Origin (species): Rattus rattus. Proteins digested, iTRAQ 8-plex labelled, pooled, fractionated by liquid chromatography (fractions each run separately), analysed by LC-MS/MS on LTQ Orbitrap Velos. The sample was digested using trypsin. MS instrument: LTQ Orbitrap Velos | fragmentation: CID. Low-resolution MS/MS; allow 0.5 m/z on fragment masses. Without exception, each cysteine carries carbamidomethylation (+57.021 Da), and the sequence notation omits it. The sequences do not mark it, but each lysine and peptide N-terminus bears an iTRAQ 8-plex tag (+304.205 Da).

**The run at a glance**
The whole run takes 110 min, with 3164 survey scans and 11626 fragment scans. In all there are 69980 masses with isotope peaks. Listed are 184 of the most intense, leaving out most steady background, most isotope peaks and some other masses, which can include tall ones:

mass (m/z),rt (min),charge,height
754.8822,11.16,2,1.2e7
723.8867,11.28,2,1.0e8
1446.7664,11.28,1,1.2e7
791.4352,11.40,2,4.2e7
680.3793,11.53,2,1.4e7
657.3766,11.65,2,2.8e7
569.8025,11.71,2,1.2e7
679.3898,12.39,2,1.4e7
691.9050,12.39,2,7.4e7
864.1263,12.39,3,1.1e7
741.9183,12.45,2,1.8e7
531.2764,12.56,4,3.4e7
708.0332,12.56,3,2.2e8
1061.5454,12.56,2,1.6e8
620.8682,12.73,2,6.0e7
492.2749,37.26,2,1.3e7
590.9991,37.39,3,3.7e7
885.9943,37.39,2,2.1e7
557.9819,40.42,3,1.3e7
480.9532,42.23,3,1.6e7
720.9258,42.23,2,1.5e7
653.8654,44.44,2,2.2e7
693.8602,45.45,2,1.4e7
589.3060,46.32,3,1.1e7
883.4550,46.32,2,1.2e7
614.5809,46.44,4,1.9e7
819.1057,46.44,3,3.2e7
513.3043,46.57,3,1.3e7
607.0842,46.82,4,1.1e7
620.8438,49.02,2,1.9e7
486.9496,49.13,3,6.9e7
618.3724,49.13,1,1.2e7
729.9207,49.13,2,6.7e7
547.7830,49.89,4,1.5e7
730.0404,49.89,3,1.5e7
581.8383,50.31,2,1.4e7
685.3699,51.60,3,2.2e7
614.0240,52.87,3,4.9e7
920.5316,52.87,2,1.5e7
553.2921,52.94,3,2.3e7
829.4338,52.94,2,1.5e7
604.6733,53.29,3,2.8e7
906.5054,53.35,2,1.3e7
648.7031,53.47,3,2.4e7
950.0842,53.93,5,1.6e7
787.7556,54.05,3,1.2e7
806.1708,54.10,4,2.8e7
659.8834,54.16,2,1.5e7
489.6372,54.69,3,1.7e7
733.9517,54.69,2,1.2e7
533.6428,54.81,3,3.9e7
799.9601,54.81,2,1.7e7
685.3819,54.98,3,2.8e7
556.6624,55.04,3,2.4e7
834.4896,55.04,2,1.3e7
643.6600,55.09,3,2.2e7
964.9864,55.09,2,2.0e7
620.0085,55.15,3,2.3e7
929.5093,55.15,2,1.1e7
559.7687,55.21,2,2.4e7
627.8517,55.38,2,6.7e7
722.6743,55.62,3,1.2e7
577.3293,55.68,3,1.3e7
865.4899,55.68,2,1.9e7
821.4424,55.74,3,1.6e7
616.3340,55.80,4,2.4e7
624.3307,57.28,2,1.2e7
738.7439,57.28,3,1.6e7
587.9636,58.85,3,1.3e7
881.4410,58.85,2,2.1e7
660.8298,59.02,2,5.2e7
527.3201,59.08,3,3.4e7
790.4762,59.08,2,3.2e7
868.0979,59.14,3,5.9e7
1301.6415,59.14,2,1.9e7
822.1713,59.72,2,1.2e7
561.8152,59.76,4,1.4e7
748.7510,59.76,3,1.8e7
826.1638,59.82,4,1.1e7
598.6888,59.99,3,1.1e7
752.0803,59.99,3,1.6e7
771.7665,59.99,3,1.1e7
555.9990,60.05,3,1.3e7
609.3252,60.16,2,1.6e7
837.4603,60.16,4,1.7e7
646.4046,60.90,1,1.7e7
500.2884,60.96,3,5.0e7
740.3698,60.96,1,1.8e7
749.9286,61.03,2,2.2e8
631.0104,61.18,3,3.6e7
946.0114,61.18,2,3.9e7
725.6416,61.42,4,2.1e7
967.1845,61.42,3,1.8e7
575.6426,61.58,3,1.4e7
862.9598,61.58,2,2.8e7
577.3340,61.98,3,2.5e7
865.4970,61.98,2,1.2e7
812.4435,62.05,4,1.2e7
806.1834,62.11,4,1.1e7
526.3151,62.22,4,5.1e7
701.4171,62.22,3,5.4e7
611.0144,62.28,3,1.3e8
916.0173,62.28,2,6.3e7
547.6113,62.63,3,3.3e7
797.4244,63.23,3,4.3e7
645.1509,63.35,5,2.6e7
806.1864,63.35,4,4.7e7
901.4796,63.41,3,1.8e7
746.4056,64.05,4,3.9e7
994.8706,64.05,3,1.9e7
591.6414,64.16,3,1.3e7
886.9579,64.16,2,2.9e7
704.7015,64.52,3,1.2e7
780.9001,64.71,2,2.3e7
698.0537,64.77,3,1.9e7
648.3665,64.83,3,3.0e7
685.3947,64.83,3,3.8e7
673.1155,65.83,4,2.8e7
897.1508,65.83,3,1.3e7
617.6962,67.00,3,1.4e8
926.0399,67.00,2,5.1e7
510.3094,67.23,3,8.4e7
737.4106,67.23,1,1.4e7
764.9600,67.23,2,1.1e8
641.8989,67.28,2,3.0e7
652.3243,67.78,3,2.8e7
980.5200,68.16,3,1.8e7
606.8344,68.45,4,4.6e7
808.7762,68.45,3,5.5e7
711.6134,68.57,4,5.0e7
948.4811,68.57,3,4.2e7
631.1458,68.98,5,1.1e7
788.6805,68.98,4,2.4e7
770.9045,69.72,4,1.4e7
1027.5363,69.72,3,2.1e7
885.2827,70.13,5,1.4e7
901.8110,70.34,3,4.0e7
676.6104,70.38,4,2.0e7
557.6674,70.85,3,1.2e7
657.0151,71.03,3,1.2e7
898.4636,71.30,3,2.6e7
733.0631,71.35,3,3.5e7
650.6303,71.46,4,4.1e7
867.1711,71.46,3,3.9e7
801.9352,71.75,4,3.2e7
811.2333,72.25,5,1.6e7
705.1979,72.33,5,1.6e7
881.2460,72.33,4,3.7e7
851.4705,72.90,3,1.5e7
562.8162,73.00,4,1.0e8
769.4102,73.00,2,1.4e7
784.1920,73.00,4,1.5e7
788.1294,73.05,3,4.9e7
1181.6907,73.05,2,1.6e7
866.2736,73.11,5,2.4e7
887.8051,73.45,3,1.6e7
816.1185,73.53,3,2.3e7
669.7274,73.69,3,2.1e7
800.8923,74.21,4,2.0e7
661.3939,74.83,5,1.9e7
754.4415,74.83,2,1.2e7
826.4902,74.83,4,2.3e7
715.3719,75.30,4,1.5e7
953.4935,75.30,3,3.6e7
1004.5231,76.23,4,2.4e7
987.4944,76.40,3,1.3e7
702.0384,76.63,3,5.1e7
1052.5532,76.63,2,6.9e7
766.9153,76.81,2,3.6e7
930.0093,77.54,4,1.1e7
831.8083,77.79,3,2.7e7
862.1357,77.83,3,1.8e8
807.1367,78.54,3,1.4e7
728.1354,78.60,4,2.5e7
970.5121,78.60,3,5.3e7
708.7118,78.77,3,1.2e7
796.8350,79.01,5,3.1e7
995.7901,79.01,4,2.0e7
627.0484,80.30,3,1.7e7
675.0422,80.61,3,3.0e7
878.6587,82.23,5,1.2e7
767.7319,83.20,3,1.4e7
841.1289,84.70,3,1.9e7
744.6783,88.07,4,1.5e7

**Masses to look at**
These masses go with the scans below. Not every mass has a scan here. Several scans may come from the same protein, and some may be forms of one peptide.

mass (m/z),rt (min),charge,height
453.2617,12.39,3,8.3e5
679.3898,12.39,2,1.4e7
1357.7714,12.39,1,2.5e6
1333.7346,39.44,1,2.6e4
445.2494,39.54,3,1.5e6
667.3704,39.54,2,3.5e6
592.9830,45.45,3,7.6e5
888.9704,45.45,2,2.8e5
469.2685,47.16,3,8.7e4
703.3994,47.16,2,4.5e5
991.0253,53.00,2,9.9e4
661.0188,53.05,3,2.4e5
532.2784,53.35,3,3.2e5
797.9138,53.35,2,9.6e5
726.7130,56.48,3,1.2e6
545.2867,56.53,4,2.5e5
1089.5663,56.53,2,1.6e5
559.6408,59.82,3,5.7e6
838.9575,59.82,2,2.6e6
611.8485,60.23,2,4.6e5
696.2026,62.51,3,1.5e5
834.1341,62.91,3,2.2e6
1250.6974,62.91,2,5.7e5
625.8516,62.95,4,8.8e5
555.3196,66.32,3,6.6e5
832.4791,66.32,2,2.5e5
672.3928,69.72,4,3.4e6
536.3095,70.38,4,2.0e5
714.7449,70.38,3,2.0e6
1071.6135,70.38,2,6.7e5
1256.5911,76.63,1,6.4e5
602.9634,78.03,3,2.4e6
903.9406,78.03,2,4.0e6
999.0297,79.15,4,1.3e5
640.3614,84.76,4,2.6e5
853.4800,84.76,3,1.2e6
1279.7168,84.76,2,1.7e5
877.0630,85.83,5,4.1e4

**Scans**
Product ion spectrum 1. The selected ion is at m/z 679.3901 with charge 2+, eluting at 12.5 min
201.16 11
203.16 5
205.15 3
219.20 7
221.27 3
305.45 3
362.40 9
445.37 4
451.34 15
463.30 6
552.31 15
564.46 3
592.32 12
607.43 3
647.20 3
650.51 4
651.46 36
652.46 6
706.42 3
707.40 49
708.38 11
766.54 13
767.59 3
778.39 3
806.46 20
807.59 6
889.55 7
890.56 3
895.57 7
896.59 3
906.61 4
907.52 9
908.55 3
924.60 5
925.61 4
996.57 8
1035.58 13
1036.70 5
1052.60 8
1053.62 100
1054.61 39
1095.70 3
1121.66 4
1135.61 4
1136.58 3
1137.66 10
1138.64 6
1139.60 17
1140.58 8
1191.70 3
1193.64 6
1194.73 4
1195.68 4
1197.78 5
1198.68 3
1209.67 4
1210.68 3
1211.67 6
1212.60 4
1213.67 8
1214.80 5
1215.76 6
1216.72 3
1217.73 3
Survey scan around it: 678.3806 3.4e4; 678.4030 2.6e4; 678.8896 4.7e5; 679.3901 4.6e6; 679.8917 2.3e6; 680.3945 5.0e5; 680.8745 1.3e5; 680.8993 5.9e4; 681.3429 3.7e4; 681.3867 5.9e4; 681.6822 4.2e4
Possible sequences: {"GTEDVTK": "99%"}
Ion assignments: {"b1": 362.40, "b2-18": 445.37, "y1": 451.34, "b2": 463.30, "y2": 552.31, "a3": 564.46, "b3": 592.32, "y3": 651.46, "y3 13C": 652.46, "b4": 707.40, "b4 13C": 708.38, "y4": 766.54, "y4 13C": 767.59, "b5": 806.46, "b5 13C": 807.59, "b6-18": 889.55, "b6-18 13C": 890.56, "y5": 895.57, "y5 13C": 896.59, "b6": 907.52, "b6 13C": 908.55, "y6": 996.57}

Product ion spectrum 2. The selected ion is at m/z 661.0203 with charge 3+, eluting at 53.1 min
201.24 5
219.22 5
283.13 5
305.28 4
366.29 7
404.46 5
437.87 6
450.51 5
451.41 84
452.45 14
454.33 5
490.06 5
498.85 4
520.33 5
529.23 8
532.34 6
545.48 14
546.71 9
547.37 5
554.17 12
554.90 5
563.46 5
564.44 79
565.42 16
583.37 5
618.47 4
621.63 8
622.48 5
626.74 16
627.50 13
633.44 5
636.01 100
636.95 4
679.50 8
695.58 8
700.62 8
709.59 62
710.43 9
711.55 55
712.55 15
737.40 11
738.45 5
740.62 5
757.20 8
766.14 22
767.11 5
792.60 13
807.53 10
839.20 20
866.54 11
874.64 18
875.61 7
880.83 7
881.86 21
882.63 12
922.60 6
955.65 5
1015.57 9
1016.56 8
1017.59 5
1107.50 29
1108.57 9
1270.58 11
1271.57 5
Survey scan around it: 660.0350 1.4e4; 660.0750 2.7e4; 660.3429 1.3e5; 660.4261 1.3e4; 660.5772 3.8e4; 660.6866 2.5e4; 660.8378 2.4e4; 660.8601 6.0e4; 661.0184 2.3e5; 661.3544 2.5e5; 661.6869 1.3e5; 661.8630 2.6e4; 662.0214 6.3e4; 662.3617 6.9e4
Possible sequences: {"TNTGEDGQYFLK": "99%"}
Ion assignments: {"y4^2": 437.87, "y1": 451.41, "y1 13C": 452.45, "b2": 520.33, "b8-18^2": 545.48, "y2-17": 547.37, "b8^2": 554.17, "y2": 564.44, "y2 13C": 565.42, "b9^2": 636.01, "b10^2": 709.59, "y3": 711.55, "y3 13C": 712.55, "b11-18^2": 757.20, "b11^2": 766.14, "b5": 807.53, "y4": 874.64, "y4 13C": 875.61, "b6": 922.60, "b8": 1107.50, "b8 13C": 1108.57, "b9": 1270.58, "b9 13C": 1271.57}

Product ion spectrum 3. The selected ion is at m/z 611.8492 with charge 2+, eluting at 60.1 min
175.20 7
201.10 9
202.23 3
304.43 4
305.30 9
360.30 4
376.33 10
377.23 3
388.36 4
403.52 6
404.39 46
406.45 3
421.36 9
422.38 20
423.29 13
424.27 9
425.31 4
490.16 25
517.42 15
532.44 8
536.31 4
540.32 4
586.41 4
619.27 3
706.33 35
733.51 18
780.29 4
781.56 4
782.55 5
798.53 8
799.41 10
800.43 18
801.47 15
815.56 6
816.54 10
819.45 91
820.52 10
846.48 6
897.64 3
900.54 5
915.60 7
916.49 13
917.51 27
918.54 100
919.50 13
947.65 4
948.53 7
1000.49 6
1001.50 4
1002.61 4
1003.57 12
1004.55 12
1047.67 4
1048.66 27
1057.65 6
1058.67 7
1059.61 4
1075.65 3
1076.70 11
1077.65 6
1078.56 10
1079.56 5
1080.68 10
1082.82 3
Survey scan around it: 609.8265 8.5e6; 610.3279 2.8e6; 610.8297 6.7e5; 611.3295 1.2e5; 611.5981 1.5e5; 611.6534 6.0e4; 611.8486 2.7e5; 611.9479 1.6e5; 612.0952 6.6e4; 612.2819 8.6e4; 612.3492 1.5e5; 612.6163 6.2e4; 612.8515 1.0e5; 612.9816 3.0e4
Possible sequences: {"VLSELSDR": "99%"}
Ion assignments: {"y1": 175.20, "a1": 376.33, "y3": 377.23, "b1": 404.39, "y4": 490.16, "b2": 517.42, "b3-18": 586.41, "y5": 619.27, "y6": 706.33, "b4": 733.51, "y7": 819.45, "y7 13C": 820.52, "b5": 846.48, "b6-18": 915.60, "b7": 1048.66}

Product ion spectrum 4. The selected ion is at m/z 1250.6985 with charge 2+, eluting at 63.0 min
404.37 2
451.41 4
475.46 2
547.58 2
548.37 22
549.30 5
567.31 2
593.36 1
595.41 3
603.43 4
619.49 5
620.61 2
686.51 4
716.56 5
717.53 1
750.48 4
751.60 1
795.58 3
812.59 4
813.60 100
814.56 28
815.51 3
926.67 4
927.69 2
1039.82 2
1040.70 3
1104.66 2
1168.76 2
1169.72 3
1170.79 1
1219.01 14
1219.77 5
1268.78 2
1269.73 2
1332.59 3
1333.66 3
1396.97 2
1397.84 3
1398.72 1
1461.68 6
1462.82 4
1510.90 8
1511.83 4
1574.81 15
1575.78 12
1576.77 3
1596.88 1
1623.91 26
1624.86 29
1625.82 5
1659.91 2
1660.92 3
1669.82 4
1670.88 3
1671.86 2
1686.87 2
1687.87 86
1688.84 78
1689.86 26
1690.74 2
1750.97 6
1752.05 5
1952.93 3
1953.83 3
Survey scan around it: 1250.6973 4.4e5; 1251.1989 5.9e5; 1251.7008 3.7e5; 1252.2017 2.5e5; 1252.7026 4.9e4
Possible sequences: {"VAQM[+15.9949]PQEEVELLPPAPK": "99%"}
Ion assignments: {"b1": 404.37, "y1": 451.41, "b2": 475.46, "y2": 548.37, "y2 13C": 549.30, "b3": 603.43, "y3": 619.49, "y3 13C": 620.61, "y4": 716.56, "y4 13C": 717.53, "b4": 750.48, "b4 13C": 751.60, "y5-18": 795.58, "y5": 813.60, "y5 13C": 814.56, "y6": 926.67, "y6 13C": 927.69, "y7": 1039.82, "b7": 1104.66, "y8": 1168.76, "b9": 1332.59, "b9 13C": 1333.66, "b10": 1461.68, "b10 13C": 1462.82, "b11": 1574.81, "b11 13C": 1575.78, "b12-18": 1669.82, "b12": 1687.87, "b12 13C": 1688.84, "y13": 1750.97, "y13 13C": 1752.05}

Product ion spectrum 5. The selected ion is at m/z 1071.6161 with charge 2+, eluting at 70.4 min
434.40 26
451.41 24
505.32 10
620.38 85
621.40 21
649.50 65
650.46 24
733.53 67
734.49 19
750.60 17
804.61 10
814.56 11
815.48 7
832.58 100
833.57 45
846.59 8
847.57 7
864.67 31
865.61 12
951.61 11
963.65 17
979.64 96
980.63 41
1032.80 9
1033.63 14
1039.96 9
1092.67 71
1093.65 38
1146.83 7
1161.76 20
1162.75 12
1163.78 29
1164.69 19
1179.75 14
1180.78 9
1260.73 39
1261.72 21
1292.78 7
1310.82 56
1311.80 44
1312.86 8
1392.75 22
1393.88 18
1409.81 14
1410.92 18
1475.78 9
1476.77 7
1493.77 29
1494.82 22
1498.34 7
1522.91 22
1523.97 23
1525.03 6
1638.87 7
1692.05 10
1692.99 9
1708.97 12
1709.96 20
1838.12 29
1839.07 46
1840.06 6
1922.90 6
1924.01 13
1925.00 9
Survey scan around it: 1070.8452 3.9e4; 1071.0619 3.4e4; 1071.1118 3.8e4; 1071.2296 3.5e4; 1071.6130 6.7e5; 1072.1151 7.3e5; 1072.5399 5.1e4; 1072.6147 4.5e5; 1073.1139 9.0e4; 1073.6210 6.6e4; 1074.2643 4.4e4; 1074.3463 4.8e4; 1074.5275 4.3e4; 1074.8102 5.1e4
Possible sequences: {"EADLVFISVNTPTK": "99%"}
Ion assignments: {"b1 or y1-17": 434.40, "y1": 451.41, "b2": 505.32, "b3": 620.38, "b3 13C": 621.40, "y3": 649.50, "y3 13C": 650.46, "b4": 733.53, "b4 13C": 734.49, "y4": 750.60, "a5": 804.61, "b5-18": 814.56, "b5": 832.58, "b5 13C": 833.57, "y5-18": 846.59, "y5": 864.67, "y5 13C": 865.61, "a6": 951.61, "y6": 963.65, "b6": 979.64, "b6 13C": 980.63, "y7-17": 1033.63, "b7": 1092.67, "b7 13C": 1093.65, "y8-17": 1146.83, "b8-18": 1161.76, "b8-18 13C": 1162.75, "y8": 1163.78, "y8 13C": 1164.69, "b8": 1179.75, "b8 13C": 1180.78, "b9-18": 1260.73, "b9-18 13C": 1261.72, "y9-18": 1292.78, "y9": 1310.82, "y9 13C": 1311.80, "b10": 1392.75, "b10 13C": 1393.88, "y10": 1409.81, "b11-18": 1475.78, "b11": 1493.77, "b11 13C": 1494.82, "y11": 1522.91, "y11 13C": 1523.97, "b13 or y13-17": 1692.05, "y13": 1708.97}

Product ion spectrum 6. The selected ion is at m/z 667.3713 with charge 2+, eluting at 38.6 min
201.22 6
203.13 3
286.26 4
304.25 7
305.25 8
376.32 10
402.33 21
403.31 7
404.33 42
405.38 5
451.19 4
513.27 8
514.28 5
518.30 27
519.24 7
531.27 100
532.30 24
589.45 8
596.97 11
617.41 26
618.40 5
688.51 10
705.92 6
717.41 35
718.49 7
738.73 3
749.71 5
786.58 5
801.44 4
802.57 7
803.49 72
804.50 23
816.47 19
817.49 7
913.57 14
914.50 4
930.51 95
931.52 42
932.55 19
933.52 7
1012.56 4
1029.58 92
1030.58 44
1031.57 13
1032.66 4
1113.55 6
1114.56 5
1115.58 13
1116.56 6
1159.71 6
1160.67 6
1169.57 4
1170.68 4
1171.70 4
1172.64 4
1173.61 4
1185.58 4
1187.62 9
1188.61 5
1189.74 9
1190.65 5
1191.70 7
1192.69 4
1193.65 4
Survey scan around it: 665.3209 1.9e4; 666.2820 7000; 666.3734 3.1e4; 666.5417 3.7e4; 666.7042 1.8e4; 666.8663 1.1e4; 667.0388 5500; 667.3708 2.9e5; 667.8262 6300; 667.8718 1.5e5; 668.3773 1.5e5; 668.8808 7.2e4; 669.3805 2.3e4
Possible sequences: {"VNVADEVQR": "99%"}
Ion assignments: {"y2-17": 286.26, "a1": 376.32, "y3": 402.33, "y3 13C": 403.31, "b1": 404.33, "b1 13C": 405.38, "y4-18": 513.27, "b2": 518.30, "b2 13C": 519.24, "y4": 531.27, "y4 13C": 532.30, "a3": 589.45, "b3": 617.41, "b3 13C": 618.40, "b4": 688.51, "y6": 717.41, "y6 13C": 718.49, "b5-17": 786.58, "b5": 803.49, "b5 13C": 804.50, "y7": 816.47, "y7 13C": 817.49, "y8-17": 913.57, "y8": 930.51, "y8 13C": 931.52, "b6": 932.55, "b6 13C": 933.52, "b8": 1159.71, "b8 13C": 1160.67}

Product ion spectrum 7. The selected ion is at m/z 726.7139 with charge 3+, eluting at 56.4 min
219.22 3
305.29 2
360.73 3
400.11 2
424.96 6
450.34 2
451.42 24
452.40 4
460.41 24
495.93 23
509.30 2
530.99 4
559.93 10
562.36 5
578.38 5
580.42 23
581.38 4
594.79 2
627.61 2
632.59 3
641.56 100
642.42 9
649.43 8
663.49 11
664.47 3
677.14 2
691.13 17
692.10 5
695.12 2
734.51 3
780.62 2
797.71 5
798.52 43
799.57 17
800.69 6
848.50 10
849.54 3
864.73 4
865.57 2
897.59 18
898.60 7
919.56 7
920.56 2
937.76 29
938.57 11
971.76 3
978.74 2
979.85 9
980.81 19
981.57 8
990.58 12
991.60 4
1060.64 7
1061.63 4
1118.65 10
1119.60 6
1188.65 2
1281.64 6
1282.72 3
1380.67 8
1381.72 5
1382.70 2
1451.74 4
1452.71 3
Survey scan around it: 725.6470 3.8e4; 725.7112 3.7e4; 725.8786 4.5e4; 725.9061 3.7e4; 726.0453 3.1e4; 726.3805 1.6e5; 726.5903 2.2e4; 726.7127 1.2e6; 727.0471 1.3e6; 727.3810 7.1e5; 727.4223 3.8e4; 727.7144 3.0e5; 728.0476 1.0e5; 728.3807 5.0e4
Possible sequences: {"GTDAAQAAQYVAM[+15.9949]EK": "99%"}
Ion assignments: {"y1": 451.42, "y1 13C": 452.40, "b7^2": 460.41, "b8^2": 495.93, "y6^2": 530.99, "b9^2": 559.93, "y2-18": 562.36, "b3": 578.38, "y2": 580.42, "y2 13C": 581.38, "y7^2": 594.79, "b10^2": 641.56, "b4": 649.43, "b11^2": 691.13, "y4": 798.52, "y4 13C": 799.57, "b6": 848.50, "b14^2": 864.73, "y5": 897.59, "y5 13C": 898.60, "b7": 919.56, "b7 13C": 920.56, "b8": 990.58, "b8 13C": 991.60, "y6": 1060.64, "y6 13C": 1061.63, "b9": 1118.65, "b9 13C": 1119.60, "y7": 1188.65, "b10": 1281.64, "b10 13C": 1282.72, "b11": 1380.67, "b11 13C": 1381.72, "b12": 1451.74, "b12 13C": 1452.71}

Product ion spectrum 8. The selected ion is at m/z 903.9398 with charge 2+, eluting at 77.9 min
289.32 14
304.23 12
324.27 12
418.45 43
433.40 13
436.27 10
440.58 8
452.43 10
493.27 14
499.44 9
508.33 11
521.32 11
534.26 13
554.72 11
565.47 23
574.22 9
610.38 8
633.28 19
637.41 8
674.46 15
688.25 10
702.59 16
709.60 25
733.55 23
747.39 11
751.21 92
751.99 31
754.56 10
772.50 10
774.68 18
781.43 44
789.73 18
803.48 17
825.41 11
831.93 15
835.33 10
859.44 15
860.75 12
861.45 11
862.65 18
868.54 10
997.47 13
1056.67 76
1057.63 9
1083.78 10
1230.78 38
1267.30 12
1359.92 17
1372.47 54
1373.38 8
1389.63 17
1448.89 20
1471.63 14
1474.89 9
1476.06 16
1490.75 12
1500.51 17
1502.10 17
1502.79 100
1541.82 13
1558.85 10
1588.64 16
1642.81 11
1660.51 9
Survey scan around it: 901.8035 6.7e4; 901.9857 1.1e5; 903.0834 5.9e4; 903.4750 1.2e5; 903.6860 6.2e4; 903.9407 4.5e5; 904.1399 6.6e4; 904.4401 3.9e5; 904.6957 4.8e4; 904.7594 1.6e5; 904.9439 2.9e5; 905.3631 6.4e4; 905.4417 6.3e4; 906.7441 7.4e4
Possible sequences: {"LW[+31.9898]DFQGFECIR": "90%"}
Ion assignments: {"b1": 418.45, "b3-18": 733.55, "b3": 751.21, "y6": 781.43, "y8": 1056.67, "y8 13C": 1057.63, "b6": 1083.78, "b7": 1230.78, "b8": 1359.92, "y10": 1389.63, "b9-17": 1502.79}

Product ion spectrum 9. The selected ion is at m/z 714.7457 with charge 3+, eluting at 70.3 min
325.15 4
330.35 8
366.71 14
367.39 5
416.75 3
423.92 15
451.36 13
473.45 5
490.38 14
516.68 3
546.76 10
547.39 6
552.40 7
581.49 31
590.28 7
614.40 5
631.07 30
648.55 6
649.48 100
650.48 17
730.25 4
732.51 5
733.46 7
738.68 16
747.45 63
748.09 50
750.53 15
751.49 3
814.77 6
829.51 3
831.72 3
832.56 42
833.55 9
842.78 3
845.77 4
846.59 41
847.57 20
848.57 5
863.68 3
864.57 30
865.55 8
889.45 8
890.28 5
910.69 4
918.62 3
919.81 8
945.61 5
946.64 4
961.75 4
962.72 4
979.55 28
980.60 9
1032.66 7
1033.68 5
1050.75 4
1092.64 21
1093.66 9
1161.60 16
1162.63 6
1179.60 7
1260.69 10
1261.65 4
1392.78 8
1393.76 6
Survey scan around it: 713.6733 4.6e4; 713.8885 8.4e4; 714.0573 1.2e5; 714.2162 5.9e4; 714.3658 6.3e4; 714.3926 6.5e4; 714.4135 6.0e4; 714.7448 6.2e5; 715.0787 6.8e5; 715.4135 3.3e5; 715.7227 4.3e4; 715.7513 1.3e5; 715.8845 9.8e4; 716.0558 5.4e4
Same neutral mass as scan 5, at another charge and at about the same time. Recurring here: scan 5's b6, b7, b8, b10, y1, y3, y4 and y5.
Possible sequences: {"EADLVFISVNTPTK": "99%"}
Ion assignments: {"y1": 451.36, "b6^2": 490.38, "b7^2": 546.76, "y2": 552.40, "b8-18^2": 581.49, "b9-18^2": 631.07, "y3": 649.48, "y3 13C": 650.48, "y4-18": 732.51, "b11-18^2": 738.68, "b11^2": 747.45, "y4": 750.53, "y4 13C": 751.49, "b5": 832.56, "b5 13C": 833.55, "b13^2": 846.59, "y5": 864.57, "y5 13C": 865.55, "y6-18": 945.61, "b6": 979.55, "b6 13C": 980.60, "y7-18": 1032.66, "y7": 1050.75, "b7": 1092.64, "b7 13C": 1093.66, "b8-18": 1161.60, "b8-18 13C": 1162.63, "b8": 1179.60, "b9-18": 1260.69, "b9-18 13C": 1261.65, "b10": 1392.78, "b10 13C": 1393.76}

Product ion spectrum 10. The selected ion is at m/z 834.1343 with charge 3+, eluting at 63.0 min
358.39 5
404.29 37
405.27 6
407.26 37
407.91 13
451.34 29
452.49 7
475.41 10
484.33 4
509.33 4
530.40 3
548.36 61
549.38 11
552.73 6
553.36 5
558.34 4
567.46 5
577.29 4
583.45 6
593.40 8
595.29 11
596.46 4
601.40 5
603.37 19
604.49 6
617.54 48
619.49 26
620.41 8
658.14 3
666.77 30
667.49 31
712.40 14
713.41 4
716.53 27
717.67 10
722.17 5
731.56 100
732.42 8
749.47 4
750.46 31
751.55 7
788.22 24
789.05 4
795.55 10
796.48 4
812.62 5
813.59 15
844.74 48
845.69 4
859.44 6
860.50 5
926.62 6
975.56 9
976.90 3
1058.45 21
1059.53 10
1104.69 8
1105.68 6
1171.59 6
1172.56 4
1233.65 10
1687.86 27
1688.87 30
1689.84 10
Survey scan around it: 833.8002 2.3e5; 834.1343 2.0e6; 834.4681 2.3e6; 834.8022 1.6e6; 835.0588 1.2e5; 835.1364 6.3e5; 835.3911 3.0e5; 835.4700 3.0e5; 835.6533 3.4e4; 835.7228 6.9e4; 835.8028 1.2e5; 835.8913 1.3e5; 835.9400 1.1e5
The same neutral mass as scan 4, at another charge and at about the same time. Recurring here: scan 4's b7, b12, y1, y2, y3, y4, y5 and y6.
Possible sequences: {"VAQM[+15.9949]PQEEVELLPPAPK": "99%"}
Ion assignments: {"b1": 404.29, "b1 13C": 405.27, "y5^2": 407.26, "y1": 451.34, "y1 13C": 452.49, "b2": 475.41, "y2-18": 530.40, "y2": 548.36, "y2 13C": 549.38, "y3-18": 601.40, "b3": 603.37, "b3 13C": 604.49, "b8^2": 617.54, "y3": 619.49, "y3 13C": 620.41, "b9^2": 666.77, "y4": 716.53, "y4 13C": 717.67, "b10^2": 731.56, "b4": 750.46, "b4 13C": 751.55, "b11^2": 788.22, "y5-18": 795.55, "y5": 813.59, "b12^2": 844.74, "y6": 926.62, "b6": 975.56, "b7": 1104.69, "b7 13C": 1105.68, "b8": 1233.65, "b12": 1687.86, "b12 13C": 1688.87}

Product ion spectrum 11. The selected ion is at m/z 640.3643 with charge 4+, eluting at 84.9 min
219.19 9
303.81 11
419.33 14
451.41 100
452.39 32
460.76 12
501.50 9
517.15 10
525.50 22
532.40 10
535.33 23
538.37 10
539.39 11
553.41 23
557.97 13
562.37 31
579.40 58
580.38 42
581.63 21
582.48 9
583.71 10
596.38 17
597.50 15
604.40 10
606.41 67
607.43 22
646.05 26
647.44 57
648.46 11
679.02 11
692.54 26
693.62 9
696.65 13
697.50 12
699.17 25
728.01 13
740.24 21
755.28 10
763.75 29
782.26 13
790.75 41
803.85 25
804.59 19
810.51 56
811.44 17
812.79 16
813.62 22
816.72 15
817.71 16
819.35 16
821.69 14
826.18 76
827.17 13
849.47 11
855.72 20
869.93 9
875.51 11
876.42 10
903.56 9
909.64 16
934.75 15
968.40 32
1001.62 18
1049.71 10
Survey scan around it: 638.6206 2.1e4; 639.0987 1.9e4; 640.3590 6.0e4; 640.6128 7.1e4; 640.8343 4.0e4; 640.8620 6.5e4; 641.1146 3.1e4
Possible sequences: {"FTAPQAELYEAVLEIQK": "99%"}
Ion assignments: {"y1": 451.41, "b2": 553.41, "y2-17": 562.37, "y2": 579.40, "a3": 596.38, "b3-18": 606.41, "b3-18 13C": 607.43, "y3": 692.54, "y3 13C": 693.62, "y9^2": 699.17, "b10^2": 728.01, "b11^2": 763.75, "y4": 821.69, "b5": 849.47, "y12^2": 855.72, "b6-17": 903.56, "y5": 934.75, "y14^2": 968.40, "b7": 1049.71}

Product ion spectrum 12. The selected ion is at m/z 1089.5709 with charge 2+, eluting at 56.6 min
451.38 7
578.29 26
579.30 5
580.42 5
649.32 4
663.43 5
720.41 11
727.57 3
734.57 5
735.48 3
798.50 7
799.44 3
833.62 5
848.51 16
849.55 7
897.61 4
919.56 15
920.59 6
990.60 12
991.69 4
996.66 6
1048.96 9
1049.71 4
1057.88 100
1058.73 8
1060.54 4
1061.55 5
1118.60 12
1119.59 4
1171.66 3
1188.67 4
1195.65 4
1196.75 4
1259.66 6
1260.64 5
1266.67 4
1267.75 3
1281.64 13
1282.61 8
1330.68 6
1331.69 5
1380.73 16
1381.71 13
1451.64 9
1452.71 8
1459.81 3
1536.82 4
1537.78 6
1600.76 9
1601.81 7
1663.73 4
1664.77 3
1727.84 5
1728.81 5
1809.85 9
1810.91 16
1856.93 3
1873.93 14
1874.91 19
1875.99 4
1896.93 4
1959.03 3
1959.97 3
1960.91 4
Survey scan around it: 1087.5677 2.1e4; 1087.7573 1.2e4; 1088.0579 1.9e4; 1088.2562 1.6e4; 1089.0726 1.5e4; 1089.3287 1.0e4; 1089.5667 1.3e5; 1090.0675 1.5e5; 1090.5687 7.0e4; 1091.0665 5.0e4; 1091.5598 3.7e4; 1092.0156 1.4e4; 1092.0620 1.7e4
Same neutral mass as scan 7, in a different charge state and at about the same time. Shared peaks include scan 7's b11, b12, y1, y2, y4, y5, y6 and y7.
Possible sequences: {"GTDAAQAAQYVAM[+15.9949]EK": "99%"}
Ion assignments: {"y1": 451.38, "b3": 578.29, "b3 13C": 579.30, "y2": 580.42, "b4": 649.32, "b5": 720.41, "y3": 727.57, "y4": 798.50, "y4 13C": 799.44, "b6": 848.51, "b6 13C": 849.55, "y5": 897.61, "b7": 919.56, "b7 13C": 920.59, "b8": 990.60, "b8 13C": 991.69, "y6": 1060.54, "b9": 1118.60, "b9 13C": 1119.59, "y7-17": 1171.66, "y7": 1188.67, "y8": 1259.66, "y8 13C": 1260.64, "b10": 1281.64, "b10 13C": 1282.61, "y9": 1330.68, "y9 13C": 1331.69, "b11": 1380.73, "b11 13C": 1381.71, "b12": 1451.64, "b12 13C": 1452.71, "y12": 1600.76, "y12 13C": 1601.81, "b14": 1727.84, "b14 13C": 1728.81}

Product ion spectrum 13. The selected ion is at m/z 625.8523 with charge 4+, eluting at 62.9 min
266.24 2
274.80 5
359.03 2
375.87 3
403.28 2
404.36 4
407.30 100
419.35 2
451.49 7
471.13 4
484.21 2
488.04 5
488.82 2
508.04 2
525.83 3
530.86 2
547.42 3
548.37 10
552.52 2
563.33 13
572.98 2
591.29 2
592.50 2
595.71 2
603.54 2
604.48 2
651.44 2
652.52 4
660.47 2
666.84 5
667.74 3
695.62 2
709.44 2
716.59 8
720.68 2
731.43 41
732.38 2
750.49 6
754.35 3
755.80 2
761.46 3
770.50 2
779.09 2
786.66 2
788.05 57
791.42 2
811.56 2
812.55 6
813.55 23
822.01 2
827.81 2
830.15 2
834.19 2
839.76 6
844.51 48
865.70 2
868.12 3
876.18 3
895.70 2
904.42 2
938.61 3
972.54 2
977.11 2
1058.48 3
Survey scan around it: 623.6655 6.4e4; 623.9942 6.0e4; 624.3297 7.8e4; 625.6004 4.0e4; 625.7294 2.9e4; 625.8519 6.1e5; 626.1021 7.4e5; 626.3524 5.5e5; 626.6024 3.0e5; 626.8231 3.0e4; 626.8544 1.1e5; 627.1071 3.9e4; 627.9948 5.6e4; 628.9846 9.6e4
The same neutral mass as scan 10, in a different charge state and at about the same time. Shared peaks include scan 10's b10^2, b11^2, b12^2, y1, y2, y4, y5 and y5^2.
Possible sequences: {"VAQM[+15.9949]PQEEVELLPPAPK": "99%"}
Ion assignments: {"y2^2": 274.80, "b1": 404.36, "y5^2": 407.30, "y1": 451.49, "y2": 548.37, "b3": 603.54, "y4": 716.59, "b10^2": 731.43, "b4": 750.49, "b11^2": 788.05, "y5": 813.55, "b12^2": 844.51, "y13^2": 876.18}

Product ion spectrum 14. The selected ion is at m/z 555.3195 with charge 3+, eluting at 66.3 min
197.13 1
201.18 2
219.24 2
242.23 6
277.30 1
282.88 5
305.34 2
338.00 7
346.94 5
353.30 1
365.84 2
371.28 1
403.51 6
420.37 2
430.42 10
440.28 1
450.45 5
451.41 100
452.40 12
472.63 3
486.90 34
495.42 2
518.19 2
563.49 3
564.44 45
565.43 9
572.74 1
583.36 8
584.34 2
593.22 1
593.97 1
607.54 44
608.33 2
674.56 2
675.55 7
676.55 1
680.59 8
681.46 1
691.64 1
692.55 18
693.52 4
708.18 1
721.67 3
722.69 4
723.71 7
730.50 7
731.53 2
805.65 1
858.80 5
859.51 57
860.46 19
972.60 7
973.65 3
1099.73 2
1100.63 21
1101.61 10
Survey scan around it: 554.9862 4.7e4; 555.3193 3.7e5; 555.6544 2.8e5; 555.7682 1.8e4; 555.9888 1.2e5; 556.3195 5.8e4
Possible sequences: {"DYFEIQIK": "99%"}
Ion assignments: {"y2^2": 282.88, "y3^2": 346.94, "y4^2": 403.51, "b1": 420.37, "b4^2": 430.42, "y1": 451.41, "y1 13C": 452.40, "b5^2": 486.90, "y2": 564.44, "y2 13C": 565.43, "b2": 583.36, "b2 13C": 584.34, "b7^2": 607.54, "y3-18": 674.56, "y3-17": 675.55, "y3-17 13C": 676.55, "y3": 692.55, "y3 13C": 693.52, "b3": 730.50, "b3 13C": 731.53, "y4": 805.65, "b4": 859.51, "b4 13C": 860.46, "b5": 972.60, "b5 13C": 973.65, "b6": 1100.63, "b6 13C": 1101.61}

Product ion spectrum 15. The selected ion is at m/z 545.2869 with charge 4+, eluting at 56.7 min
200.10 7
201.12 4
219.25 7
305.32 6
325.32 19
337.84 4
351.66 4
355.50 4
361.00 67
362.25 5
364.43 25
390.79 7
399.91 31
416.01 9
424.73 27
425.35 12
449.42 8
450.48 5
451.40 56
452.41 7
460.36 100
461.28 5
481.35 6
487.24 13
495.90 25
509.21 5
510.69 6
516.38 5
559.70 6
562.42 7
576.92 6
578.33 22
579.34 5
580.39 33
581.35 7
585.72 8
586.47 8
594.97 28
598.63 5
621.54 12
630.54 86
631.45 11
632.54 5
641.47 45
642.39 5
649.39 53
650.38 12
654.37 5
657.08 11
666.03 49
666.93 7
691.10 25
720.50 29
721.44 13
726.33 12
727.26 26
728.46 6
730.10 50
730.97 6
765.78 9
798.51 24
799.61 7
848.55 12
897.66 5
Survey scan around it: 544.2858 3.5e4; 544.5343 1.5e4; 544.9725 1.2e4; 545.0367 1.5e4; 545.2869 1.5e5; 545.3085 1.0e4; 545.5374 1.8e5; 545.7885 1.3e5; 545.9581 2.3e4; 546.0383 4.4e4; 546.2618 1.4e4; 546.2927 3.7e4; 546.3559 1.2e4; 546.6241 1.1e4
Same neutral mass as scan 7, in a different charge state and at about the same time. Shared peaks include scan 7's b8^2, b10^2, b11^2, y1, y2, y4, y5 and y7^2.
Possible sequences: {"GTDAAQAAQYVAM[+15.9949]EK": "99%"}
Ion assignments: {"b5^2": 361.00, "y3^2": 364.43, "y4^2": 399.91, "y5^2": 449.42, "y1": 451.40, "y1 13C": 452.41, "b7^2": 460.36, "b8^2": 495.90, "y2-18": 562.42, "b3": 578.33, "b3 13C": 579.34, "y2": 580.39, "y2 13C": 581.35, "y7^2": 594.97, "y8^2": 630.54, "b10^2": 641.47, "b4": 649.39, "b4 13C": 650.38, "y9-18^2": 657.08, "y9^2": 666.03, "b11^2": 691.10, "b5": 720.50, "b5 13C": 721.44, "b12^2": 726.33, "y10^2": 730.10, "y11^2": 765.78, "y4": 798.51, "y4 13C": 799.61, "b6": 848.55, "y5": 897.66}

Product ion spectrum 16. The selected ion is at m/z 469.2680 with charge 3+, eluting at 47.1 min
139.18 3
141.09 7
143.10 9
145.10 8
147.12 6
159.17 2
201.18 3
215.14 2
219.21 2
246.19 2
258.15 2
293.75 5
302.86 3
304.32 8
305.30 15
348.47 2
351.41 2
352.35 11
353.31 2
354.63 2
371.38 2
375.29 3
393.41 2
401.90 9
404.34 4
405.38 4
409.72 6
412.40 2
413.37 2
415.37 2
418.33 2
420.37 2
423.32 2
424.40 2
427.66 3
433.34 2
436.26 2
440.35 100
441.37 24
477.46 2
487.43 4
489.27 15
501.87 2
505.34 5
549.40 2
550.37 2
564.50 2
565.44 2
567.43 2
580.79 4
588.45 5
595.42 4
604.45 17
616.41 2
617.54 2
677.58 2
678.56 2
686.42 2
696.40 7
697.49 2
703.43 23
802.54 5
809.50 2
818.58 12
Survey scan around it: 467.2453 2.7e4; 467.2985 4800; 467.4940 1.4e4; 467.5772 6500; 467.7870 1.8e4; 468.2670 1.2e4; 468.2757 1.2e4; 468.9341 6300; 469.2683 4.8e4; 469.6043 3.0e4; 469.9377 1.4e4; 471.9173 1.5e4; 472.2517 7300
Possible sequences: {"VTVVDVNEAR": "99%"}
Ion assignments: {"y6^2": 352.35, "y3": 375.29, "y7^2": 401.90, "b1": 404.34, "b2-18": 487.43, "y4": 489.27, "b2": 505.34, "y5": 588.45, "b3": 604.45, "b9^2": 616.41, "y6 or b4": 703.43, "y7": 802.54, "b5": 818.58}

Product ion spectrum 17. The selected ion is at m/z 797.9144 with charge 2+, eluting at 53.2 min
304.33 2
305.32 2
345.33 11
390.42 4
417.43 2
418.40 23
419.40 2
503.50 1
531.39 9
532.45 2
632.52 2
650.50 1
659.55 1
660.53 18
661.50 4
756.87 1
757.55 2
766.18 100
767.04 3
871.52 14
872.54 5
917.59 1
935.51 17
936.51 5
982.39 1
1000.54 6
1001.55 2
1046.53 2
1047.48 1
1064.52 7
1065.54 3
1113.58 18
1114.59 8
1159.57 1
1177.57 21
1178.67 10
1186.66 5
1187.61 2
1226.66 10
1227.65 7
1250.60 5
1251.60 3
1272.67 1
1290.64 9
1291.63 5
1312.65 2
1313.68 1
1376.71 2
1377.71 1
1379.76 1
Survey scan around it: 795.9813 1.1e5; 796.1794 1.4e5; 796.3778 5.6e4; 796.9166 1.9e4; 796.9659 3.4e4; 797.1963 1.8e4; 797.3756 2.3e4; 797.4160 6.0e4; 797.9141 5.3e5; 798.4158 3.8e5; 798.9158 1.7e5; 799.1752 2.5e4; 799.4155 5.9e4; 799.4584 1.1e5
Possible sequences: {"IIEPM[+15.9949]ACDGLR": "99%"}
Ion assignments: {"y3": 345.33, "a1": 390.42, "b1": 418.40, "b1 13C": 419.40, "a2": 503.50, "b2": 531.39, "b2 13C": 532.45, "a3": 632.52, "b3": 660.53, "b3 13C": 661.50, "b4": 757.55, "y8": 935.51, "y8 13C": 936.51, "y9-18": 1046.53, "y9": 1064.52, "y9 13C": 1065.54, "y10-18": 1159.57, "y10": 1177.57, "y10 13C": 1178.67, "b8": 1250.60, "b8 13C": 1251.60, "b9-17": 1290.64, "b9-17 13C": 1291.63}

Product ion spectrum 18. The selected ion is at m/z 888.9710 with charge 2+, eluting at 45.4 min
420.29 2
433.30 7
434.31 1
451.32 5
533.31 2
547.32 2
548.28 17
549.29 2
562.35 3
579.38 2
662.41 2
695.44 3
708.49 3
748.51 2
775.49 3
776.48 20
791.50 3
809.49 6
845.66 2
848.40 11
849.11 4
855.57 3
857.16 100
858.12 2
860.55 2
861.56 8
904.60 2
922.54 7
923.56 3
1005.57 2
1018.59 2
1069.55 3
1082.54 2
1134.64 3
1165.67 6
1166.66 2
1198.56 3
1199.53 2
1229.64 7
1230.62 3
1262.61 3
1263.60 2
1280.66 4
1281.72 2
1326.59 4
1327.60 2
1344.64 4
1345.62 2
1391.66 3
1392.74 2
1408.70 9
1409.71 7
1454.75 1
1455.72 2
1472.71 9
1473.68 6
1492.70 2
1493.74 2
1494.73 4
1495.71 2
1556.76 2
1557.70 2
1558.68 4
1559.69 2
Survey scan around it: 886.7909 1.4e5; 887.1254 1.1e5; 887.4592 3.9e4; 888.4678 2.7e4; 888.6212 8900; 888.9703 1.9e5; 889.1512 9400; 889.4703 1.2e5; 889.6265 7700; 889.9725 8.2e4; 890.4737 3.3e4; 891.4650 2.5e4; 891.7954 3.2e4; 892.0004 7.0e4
Possible sequences: {"QDFNLM[+15.9949]EQK": "99%"}
Ion assignments: {"y1": 451.32, "b2": 548.28, "b2 13C": 549.29, "y2-17": 562.35, "y2": 579.38, "b3": 695.44, "y3": 708.49, "b4-18": 791.50, "b4": 809.49, "y4": 855.57, "b5-18": 904.60, "b5": 922.54, "b5 13C": 923.56, "b6": 1069.55, "y6": 1082.54, "b7": 1198.56, "b7 13C": 1199.53, "y7": 1229.64, "y7 13C": 1230.62, "b8": 1326.59, "y8": 1344.64, "y8 13C": 1345.62}

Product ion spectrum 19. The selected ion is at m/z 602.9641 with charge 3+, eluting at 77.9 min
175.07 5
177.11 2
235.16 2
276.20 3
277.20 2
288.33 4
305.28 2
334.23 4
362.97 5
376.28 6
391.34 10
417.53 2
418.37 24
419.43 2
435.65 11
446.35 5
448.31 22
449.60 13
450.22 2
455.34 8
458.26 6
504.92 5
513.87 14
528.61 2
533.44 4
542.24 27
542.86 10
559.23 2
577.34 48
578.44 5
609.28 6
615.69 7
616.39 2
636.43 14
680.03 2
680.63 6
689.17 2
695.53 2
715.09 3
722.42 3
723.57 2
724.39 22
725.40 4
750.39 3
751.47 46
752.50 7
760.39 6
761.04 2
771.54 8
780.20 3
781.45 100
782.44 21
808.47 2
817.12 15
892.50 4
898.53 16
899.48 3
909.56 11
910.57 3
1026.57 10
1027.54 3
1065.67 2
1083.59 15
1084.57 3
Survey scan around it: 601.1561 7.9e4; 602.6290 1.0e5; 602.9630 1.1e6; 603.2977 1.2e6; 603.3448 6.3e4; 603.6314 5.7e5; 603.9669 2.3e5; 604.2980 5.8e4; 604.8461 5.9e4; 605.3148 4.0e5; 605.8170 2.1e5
Same neutral mass as scan 8, in a different charge state and at about the same time. The peaks in common include scan 8's b1, b3, b6 and y6.
Possible sequences: {"LW[+31.9898]DFQGFECIR": "90%"}
Ion assignments: {"y2": 288.33, "y5^2": 362.97, "y6^2": 391.34, "b1": 418.37, "b1 13C": 419.43, "y3": 448.31, "y7^2": 455.34, "b5^2": 513.87, "b6^2": 542.24, "y4": 577.34, "y4 13C": 578.44, "b2": 636.43, "y5": 724.39, "y5 13C": 725.40, "b3": 751.47, "b3 13C": 752.50, "b9^2": 760.39, "y6": 781.45, "y6 13C": 782.44, "b10^2": 817.12, "y7-17": 892.50, "b4": 898.53, "b4 13C": 899.48, "y7": 909.56, "y7 13C": 910.57, "b5": 1026.57, "b5 13C": 1027.54, "b6": 1083.59, "b6 13C": 1084.57}

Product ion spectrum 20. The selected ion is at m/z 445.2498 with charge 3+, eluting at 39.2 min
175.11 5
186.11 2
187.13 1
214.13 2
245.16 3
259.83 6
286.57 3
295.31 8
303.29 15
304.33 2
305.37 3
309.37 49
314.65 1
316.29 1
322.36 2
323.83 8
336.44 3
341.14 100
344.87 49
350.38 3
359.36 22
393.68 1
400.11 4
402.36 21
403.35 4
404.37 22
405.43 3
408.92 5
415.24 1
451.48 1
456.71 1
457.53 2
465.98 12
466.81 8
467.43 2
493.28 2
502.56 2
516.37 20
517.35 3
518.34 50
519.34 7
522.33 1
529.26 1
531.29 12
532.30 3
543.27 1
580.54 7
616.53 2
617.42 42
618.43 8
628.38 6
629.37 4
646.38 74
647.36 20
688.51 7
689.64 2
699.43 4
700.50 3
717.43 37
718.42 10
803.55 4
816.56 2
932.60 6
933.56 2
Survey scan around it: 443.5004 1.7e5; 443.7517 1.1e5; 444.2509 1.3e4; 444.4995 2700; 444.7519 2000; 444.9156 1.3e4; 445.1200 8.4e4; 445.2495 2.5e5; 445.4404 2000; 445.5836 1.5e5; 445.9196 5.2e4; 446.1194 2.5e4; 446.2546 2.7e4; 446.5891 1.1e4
The same neutral mass as scan 6, at another charge. Recurring here: scan 6's b2, b3, b4, b5, b6, y3, y4 and y6.
Possible sequences: {"VNVADEVQR": "99%"}
Ion assignments: {"y1": 175.11, "y2": 303.29, "b3^2": 309.37, "y5^2": 323.83, "b4^2": 344.87, "y6-18^2": 350.38, "y6^2": 359.36, "y3": 402.36, "y3 13C": 403.35, "b1": 404.37, "b1 13C": 405.43, "y7^2": 408.92, "y8^2": 465.98, "b7^2": 516.37, "b2": 518.34, "b2 13C": 519.34, "y4": 531.29, "y4 13C": 532.30, "b8^2": 580.54, "b3": 617.42, "b3 13C": 618.43, "y5-18": 628.38, "y5": 646.38, "y5 13C": 647.36, "b4": 688.51, "b4 13C": 689.64, "y6-18": 699.43, "y6": 717.43, "y6 13C": 718.42, "b5": 803.55, "b6": 932.60, "b6 13C": 933.56}

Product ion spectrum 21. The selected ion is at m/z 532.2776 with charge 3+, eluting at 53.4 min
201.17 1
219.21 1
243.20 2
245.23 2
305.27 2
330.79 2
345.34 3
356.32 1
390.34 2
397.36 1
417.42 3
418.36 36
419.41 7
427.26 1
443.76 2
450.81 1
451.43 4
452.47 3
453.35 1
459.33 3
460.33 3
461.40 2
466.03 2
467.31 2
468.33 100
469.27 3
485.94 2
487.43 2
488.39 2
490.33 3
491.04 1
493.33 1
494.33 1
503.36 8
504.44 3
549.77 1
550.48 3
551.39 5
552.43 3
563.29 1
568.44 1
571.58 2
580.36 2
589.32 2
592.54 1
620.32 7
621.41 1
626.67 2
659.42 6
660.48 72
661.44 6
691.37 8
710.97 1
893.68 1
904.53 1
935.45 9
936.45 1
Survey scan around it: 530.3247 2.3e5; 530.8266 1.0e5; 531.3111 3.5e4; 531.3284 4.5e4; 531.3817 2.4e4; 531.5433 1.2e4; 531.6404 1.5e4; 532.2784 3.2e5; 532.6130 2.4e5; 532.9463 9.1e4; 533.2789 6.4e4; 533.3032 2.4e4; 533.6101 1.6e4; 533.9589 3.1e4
The same neutral mass as scan 17, in a different charge state and at about the same time. Shared peaks include scan 17's b1, b3, y3 and y8.
Possible sequences: {"IIEPM[+15.9949]ACDGLR": "99%"}
Ion assignments: {"y3": 345.34, "b1": 418.36, "b1 13C": 419.41, "y8-18^2": 459.33, "y8^2": 468.33, "a2": 503.36, "y10-18^2": 580.36, "y10^2": 589.32, "y5": 620.32, "y5 13C": 621.41, "b3": 660.48, "b3 13C": 661.44, "y6": 691.37, "y8": 935.45, "y8 13C": 936.45}

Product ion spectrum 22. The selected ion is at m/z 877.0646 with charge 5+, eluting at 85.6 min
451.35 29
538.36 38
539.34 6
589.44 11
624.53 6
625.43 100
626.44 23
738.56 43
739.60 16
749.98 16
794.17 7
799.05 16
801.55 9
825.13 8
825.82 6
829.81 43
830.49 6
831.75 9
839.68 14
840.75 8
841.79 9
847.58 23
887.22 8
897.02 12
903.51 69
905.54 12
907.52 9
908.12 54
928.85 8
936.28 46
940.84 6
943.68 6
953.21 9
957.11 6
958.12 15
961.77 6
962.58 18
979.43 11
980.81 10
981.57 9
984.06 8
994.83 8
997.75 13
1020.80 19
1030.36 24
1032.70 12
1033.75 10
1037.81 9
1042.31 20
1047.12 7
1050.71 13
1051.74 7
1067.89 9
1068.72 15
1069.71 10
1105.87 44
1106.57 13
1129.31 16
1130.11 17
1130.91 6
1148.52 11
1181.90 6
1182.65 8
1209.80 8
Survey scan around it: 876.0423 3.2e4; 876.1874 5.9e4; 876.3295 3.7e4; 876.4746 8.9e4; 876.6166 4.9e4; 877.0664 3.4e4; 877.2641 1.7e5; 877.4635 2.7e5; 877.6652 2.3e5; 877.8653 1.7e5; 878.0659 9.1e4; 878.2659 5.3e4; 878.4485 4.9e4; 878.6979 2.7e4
Possible sequences: {"EALLSSAVDHGSDEVKFWQDLM[+15.9949]NIAGTTLSSK selected as M+3": "55%", "EALLSSAVDHGSDEVKFW[+15.9949]QDLMNIAGTTLSSK selected as M+3": "15%", "EALLSSAVDHGSDEVKFWQDLM[+15.9949]N[+0.9840]IAGTTLSSK selected as M+2": "15%", "EALLSSAVDH[+15.9949]GSDEVKFWQDLMNIAGTTLSSK selected as M+3": "10%"}
Ion assignments for the leading candidate: {"y1": 451.35, "y2": 538.36, "y2 13C": 539.34, "y3": 625.43, "y3 13C": 626.44, "y4": 738.56, "y4 13C": 739.60, "b13^2": 794.17, "y5": 839.68, "y5 13C": 840.75, "b19^3": 903.51, "b6": 905.54, "b15^2": 908.12, "y7": 997.75, "y8-18": 1050.71, "y8": 1068.72, "y8 13C": 1069.71, "y9": 1181.90}

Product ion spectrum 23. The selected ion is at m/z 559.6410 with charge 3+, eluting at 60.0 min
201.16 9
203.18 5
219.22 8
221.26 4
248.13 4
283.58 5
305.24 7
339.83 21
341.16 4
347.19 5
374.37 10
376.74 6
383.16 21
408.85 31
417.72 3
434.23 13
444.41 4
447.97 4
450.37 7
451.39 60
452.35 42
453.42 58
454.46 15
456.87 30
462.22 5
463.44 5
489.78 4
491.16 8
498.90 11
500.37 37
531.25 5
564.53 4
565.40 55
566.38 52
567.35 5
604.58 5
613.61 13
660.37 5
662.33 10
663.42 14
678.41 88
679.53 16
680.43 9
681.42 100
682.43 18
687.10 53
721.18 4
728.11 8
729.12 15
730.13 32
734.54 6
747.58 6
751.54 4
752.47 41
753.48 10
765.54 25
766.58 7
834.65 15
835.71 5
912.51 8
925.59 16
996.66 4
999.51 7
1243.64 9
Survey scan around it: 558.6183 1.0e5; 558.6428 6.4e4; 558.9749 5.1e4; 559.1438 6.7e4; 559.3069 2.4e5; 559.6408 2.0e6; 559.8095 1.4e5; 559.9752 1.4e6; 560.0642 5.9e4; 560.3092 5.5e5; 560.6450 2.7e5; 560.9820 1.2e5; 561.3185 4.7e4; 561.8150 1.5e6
Possible sequences: {"FILSCADDK": "99%"}
Ion assignments: {"b3^2": 339.83, "y3^2": 341.16, "b4-18^2": 374.37, "y4^2": 376.74, "b4^2": 383.16, "y1": 451.39, "y5^2": 456.87, "b5^2": 463.44, "b6-18^2": 489.78, "b6^2": 498.90, "y6^2": 500.37, "b2": 565.40, "y2": 566.38, "y2 13C": 567.35, "y8^2": 613.61, "y3-18": 663.42, "b3": 678.41, "b3 13C": 679.53, "y3": 681.42, "y3 13C": 682.43, "y4-18": 734.54, "b4-18": 747.58, "y4": 752.47, "y4 13C": 753.48, "b4": 765.54, "b4 13C": 766.58, "y5": 912.51, "b5": 925.59, "b6": 996.66, "y6": 999.51}

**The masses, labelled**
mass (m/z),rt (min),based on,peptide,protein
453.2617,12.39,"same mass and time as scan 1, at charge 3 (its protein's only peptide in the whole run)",GTEDVTK,Slc2a2 (rests on one peptide)
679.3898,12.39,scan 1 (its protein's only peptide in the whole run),GTEDVTK,Slc2a2 (rests on one peptide)
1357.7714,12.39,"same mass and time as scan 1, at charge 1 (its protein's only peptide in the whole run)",GTEDVTK,Slc2a2 (rests on one peptide)
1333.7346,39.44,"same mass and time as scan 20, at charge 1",VNVADEVQR,Add2
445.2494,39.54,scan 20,VNVADEVQR,Add2
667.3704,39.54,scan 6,VNVADEVQR,Add2
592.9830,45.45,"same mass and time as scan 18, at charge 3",QDFNLM[+15.9949]EQK,Add2
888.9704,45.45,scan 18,QDFNLM[+15.9949]EQK,Add2
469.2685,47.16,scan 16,VTVVDVNEAR,Ugdh
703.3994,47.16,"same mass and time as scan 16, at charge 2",VTVVDVNEAR,Ugdh
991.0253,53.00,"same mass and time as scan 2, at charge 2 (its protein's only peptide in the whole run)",TNTGEDGQYFLK,Nova1 (rests on one peptide)
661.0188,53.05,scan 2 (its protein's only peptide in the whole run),TNTGEDGQYFLK,Nova1 (rests on one peptide)
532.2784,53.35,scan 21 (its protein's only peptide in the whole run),IIEPM[+15.9949]ACDGLR,Atp2b3 (rests on one peptide)
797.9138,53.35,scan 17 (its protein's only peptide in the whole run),IIEPM[+15.9949]ACDGLR,Atp2b3 (rests on one peptide)
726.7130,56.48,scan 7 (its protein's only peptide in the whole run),GTDAAQAAQYVAM[+15.9949]EK,Etl4 (rests on one peptide)
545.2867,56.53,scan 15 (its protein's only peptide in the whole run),GTDAAQAAQYVAM[+15.9949]EK,Etl4 (rests on one peptide)
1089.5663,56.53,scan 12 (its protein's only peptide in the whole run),GTDAAQAAQYVAM[+15.9949]EK,Etl4 (rests on one peptide)
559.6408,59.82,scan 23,FILSCADDK,Pafah1b1
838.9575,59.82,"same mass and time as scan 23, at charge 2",FILSCADDK,Pafah1b1
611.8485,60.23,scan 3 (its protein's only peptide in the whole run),VLSELSDR,Ugt2b1 (rests on one peptide)
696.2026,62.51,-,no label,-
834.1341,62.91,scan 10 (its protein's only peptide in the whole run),VAQM[+15.9949]PQEEVELLPPAPK,Brd3 (rests on one peptide)
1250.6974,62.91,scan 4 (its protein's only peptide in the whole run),VAQM[+15.9949]PQEEVELLPPAPK,Brd3 (rests on one peptide)
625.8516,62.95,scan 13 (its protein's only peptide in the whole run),VAQM[+15.9949]PQEEVELLPPAPK,Brd3 (rests on one peptide)
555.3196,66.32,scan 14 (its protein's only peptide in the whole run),DYFEIQIK,Rnf14 (rests on one peptide)
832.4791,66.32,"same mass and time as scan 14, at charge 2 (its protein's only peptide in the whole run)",DYFEIQIK,Rnf14 (rests on one peptide)
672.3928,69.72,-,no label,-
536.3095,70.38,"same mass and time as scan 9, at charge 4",EADLVFISVNTPTK,Ugdh
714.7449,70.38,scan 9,EADLVFISVNTPTK,Ugdh
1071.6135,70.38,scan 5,EADLVFISVNTPTK,Ugdh
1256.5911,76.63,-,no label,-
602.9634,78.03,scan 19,LW[+31.9898]DFQGFECIR,Pafah1b1
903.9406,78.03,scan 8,LW[+31.9898]DFQGFECIR,Pafah1b1
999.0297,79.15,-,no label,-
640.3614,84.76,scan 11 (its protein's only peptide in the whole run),FTAPQAELYEAVLEIQK,Xpnpep3 (rests on one peptide)
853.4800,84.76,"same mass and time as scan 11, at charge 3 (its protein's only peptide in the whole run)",FTAPQAELYEAVLEIQK,Xpnpep3 (rests on one peptide)
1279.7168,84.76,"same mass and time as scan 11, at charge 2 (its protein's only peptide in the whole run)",FTAPQAELYEAVLEIQK,Xpnpep3 (rests on one peptide)
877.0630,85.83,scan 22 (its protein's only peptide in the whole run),EALLSSAVDHGSDEVKFWQDLM[+15.9949]NIAGTTLSSK selected as M+3 (modification uncertain),Cct2 (rests on one peptide)

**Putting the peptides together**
- Scans 5, 9 and 16: 2 peptides of UDP-glucose 6-dehydrogenase (Ugdh, O70199, Rattus norvegicus). These scans cover residues 32-41 and 81-94 of its 493 residues.
- Scans 6, 18 and 20: 2 peptides of Beta-adducin (Add2, Q05764, Rattus norvegicus). These scans cover residues 43-51 and 443-451 of its 725 residues.
- Scans 8, 19 and 23: 2 peptides of Platelet-activating factor acetylhydrolase IB subunit alpha (Pafah1b1, P63004, Rattus norvegicus). These scans cover residues 176-186 and 352-360 of its 410 residues.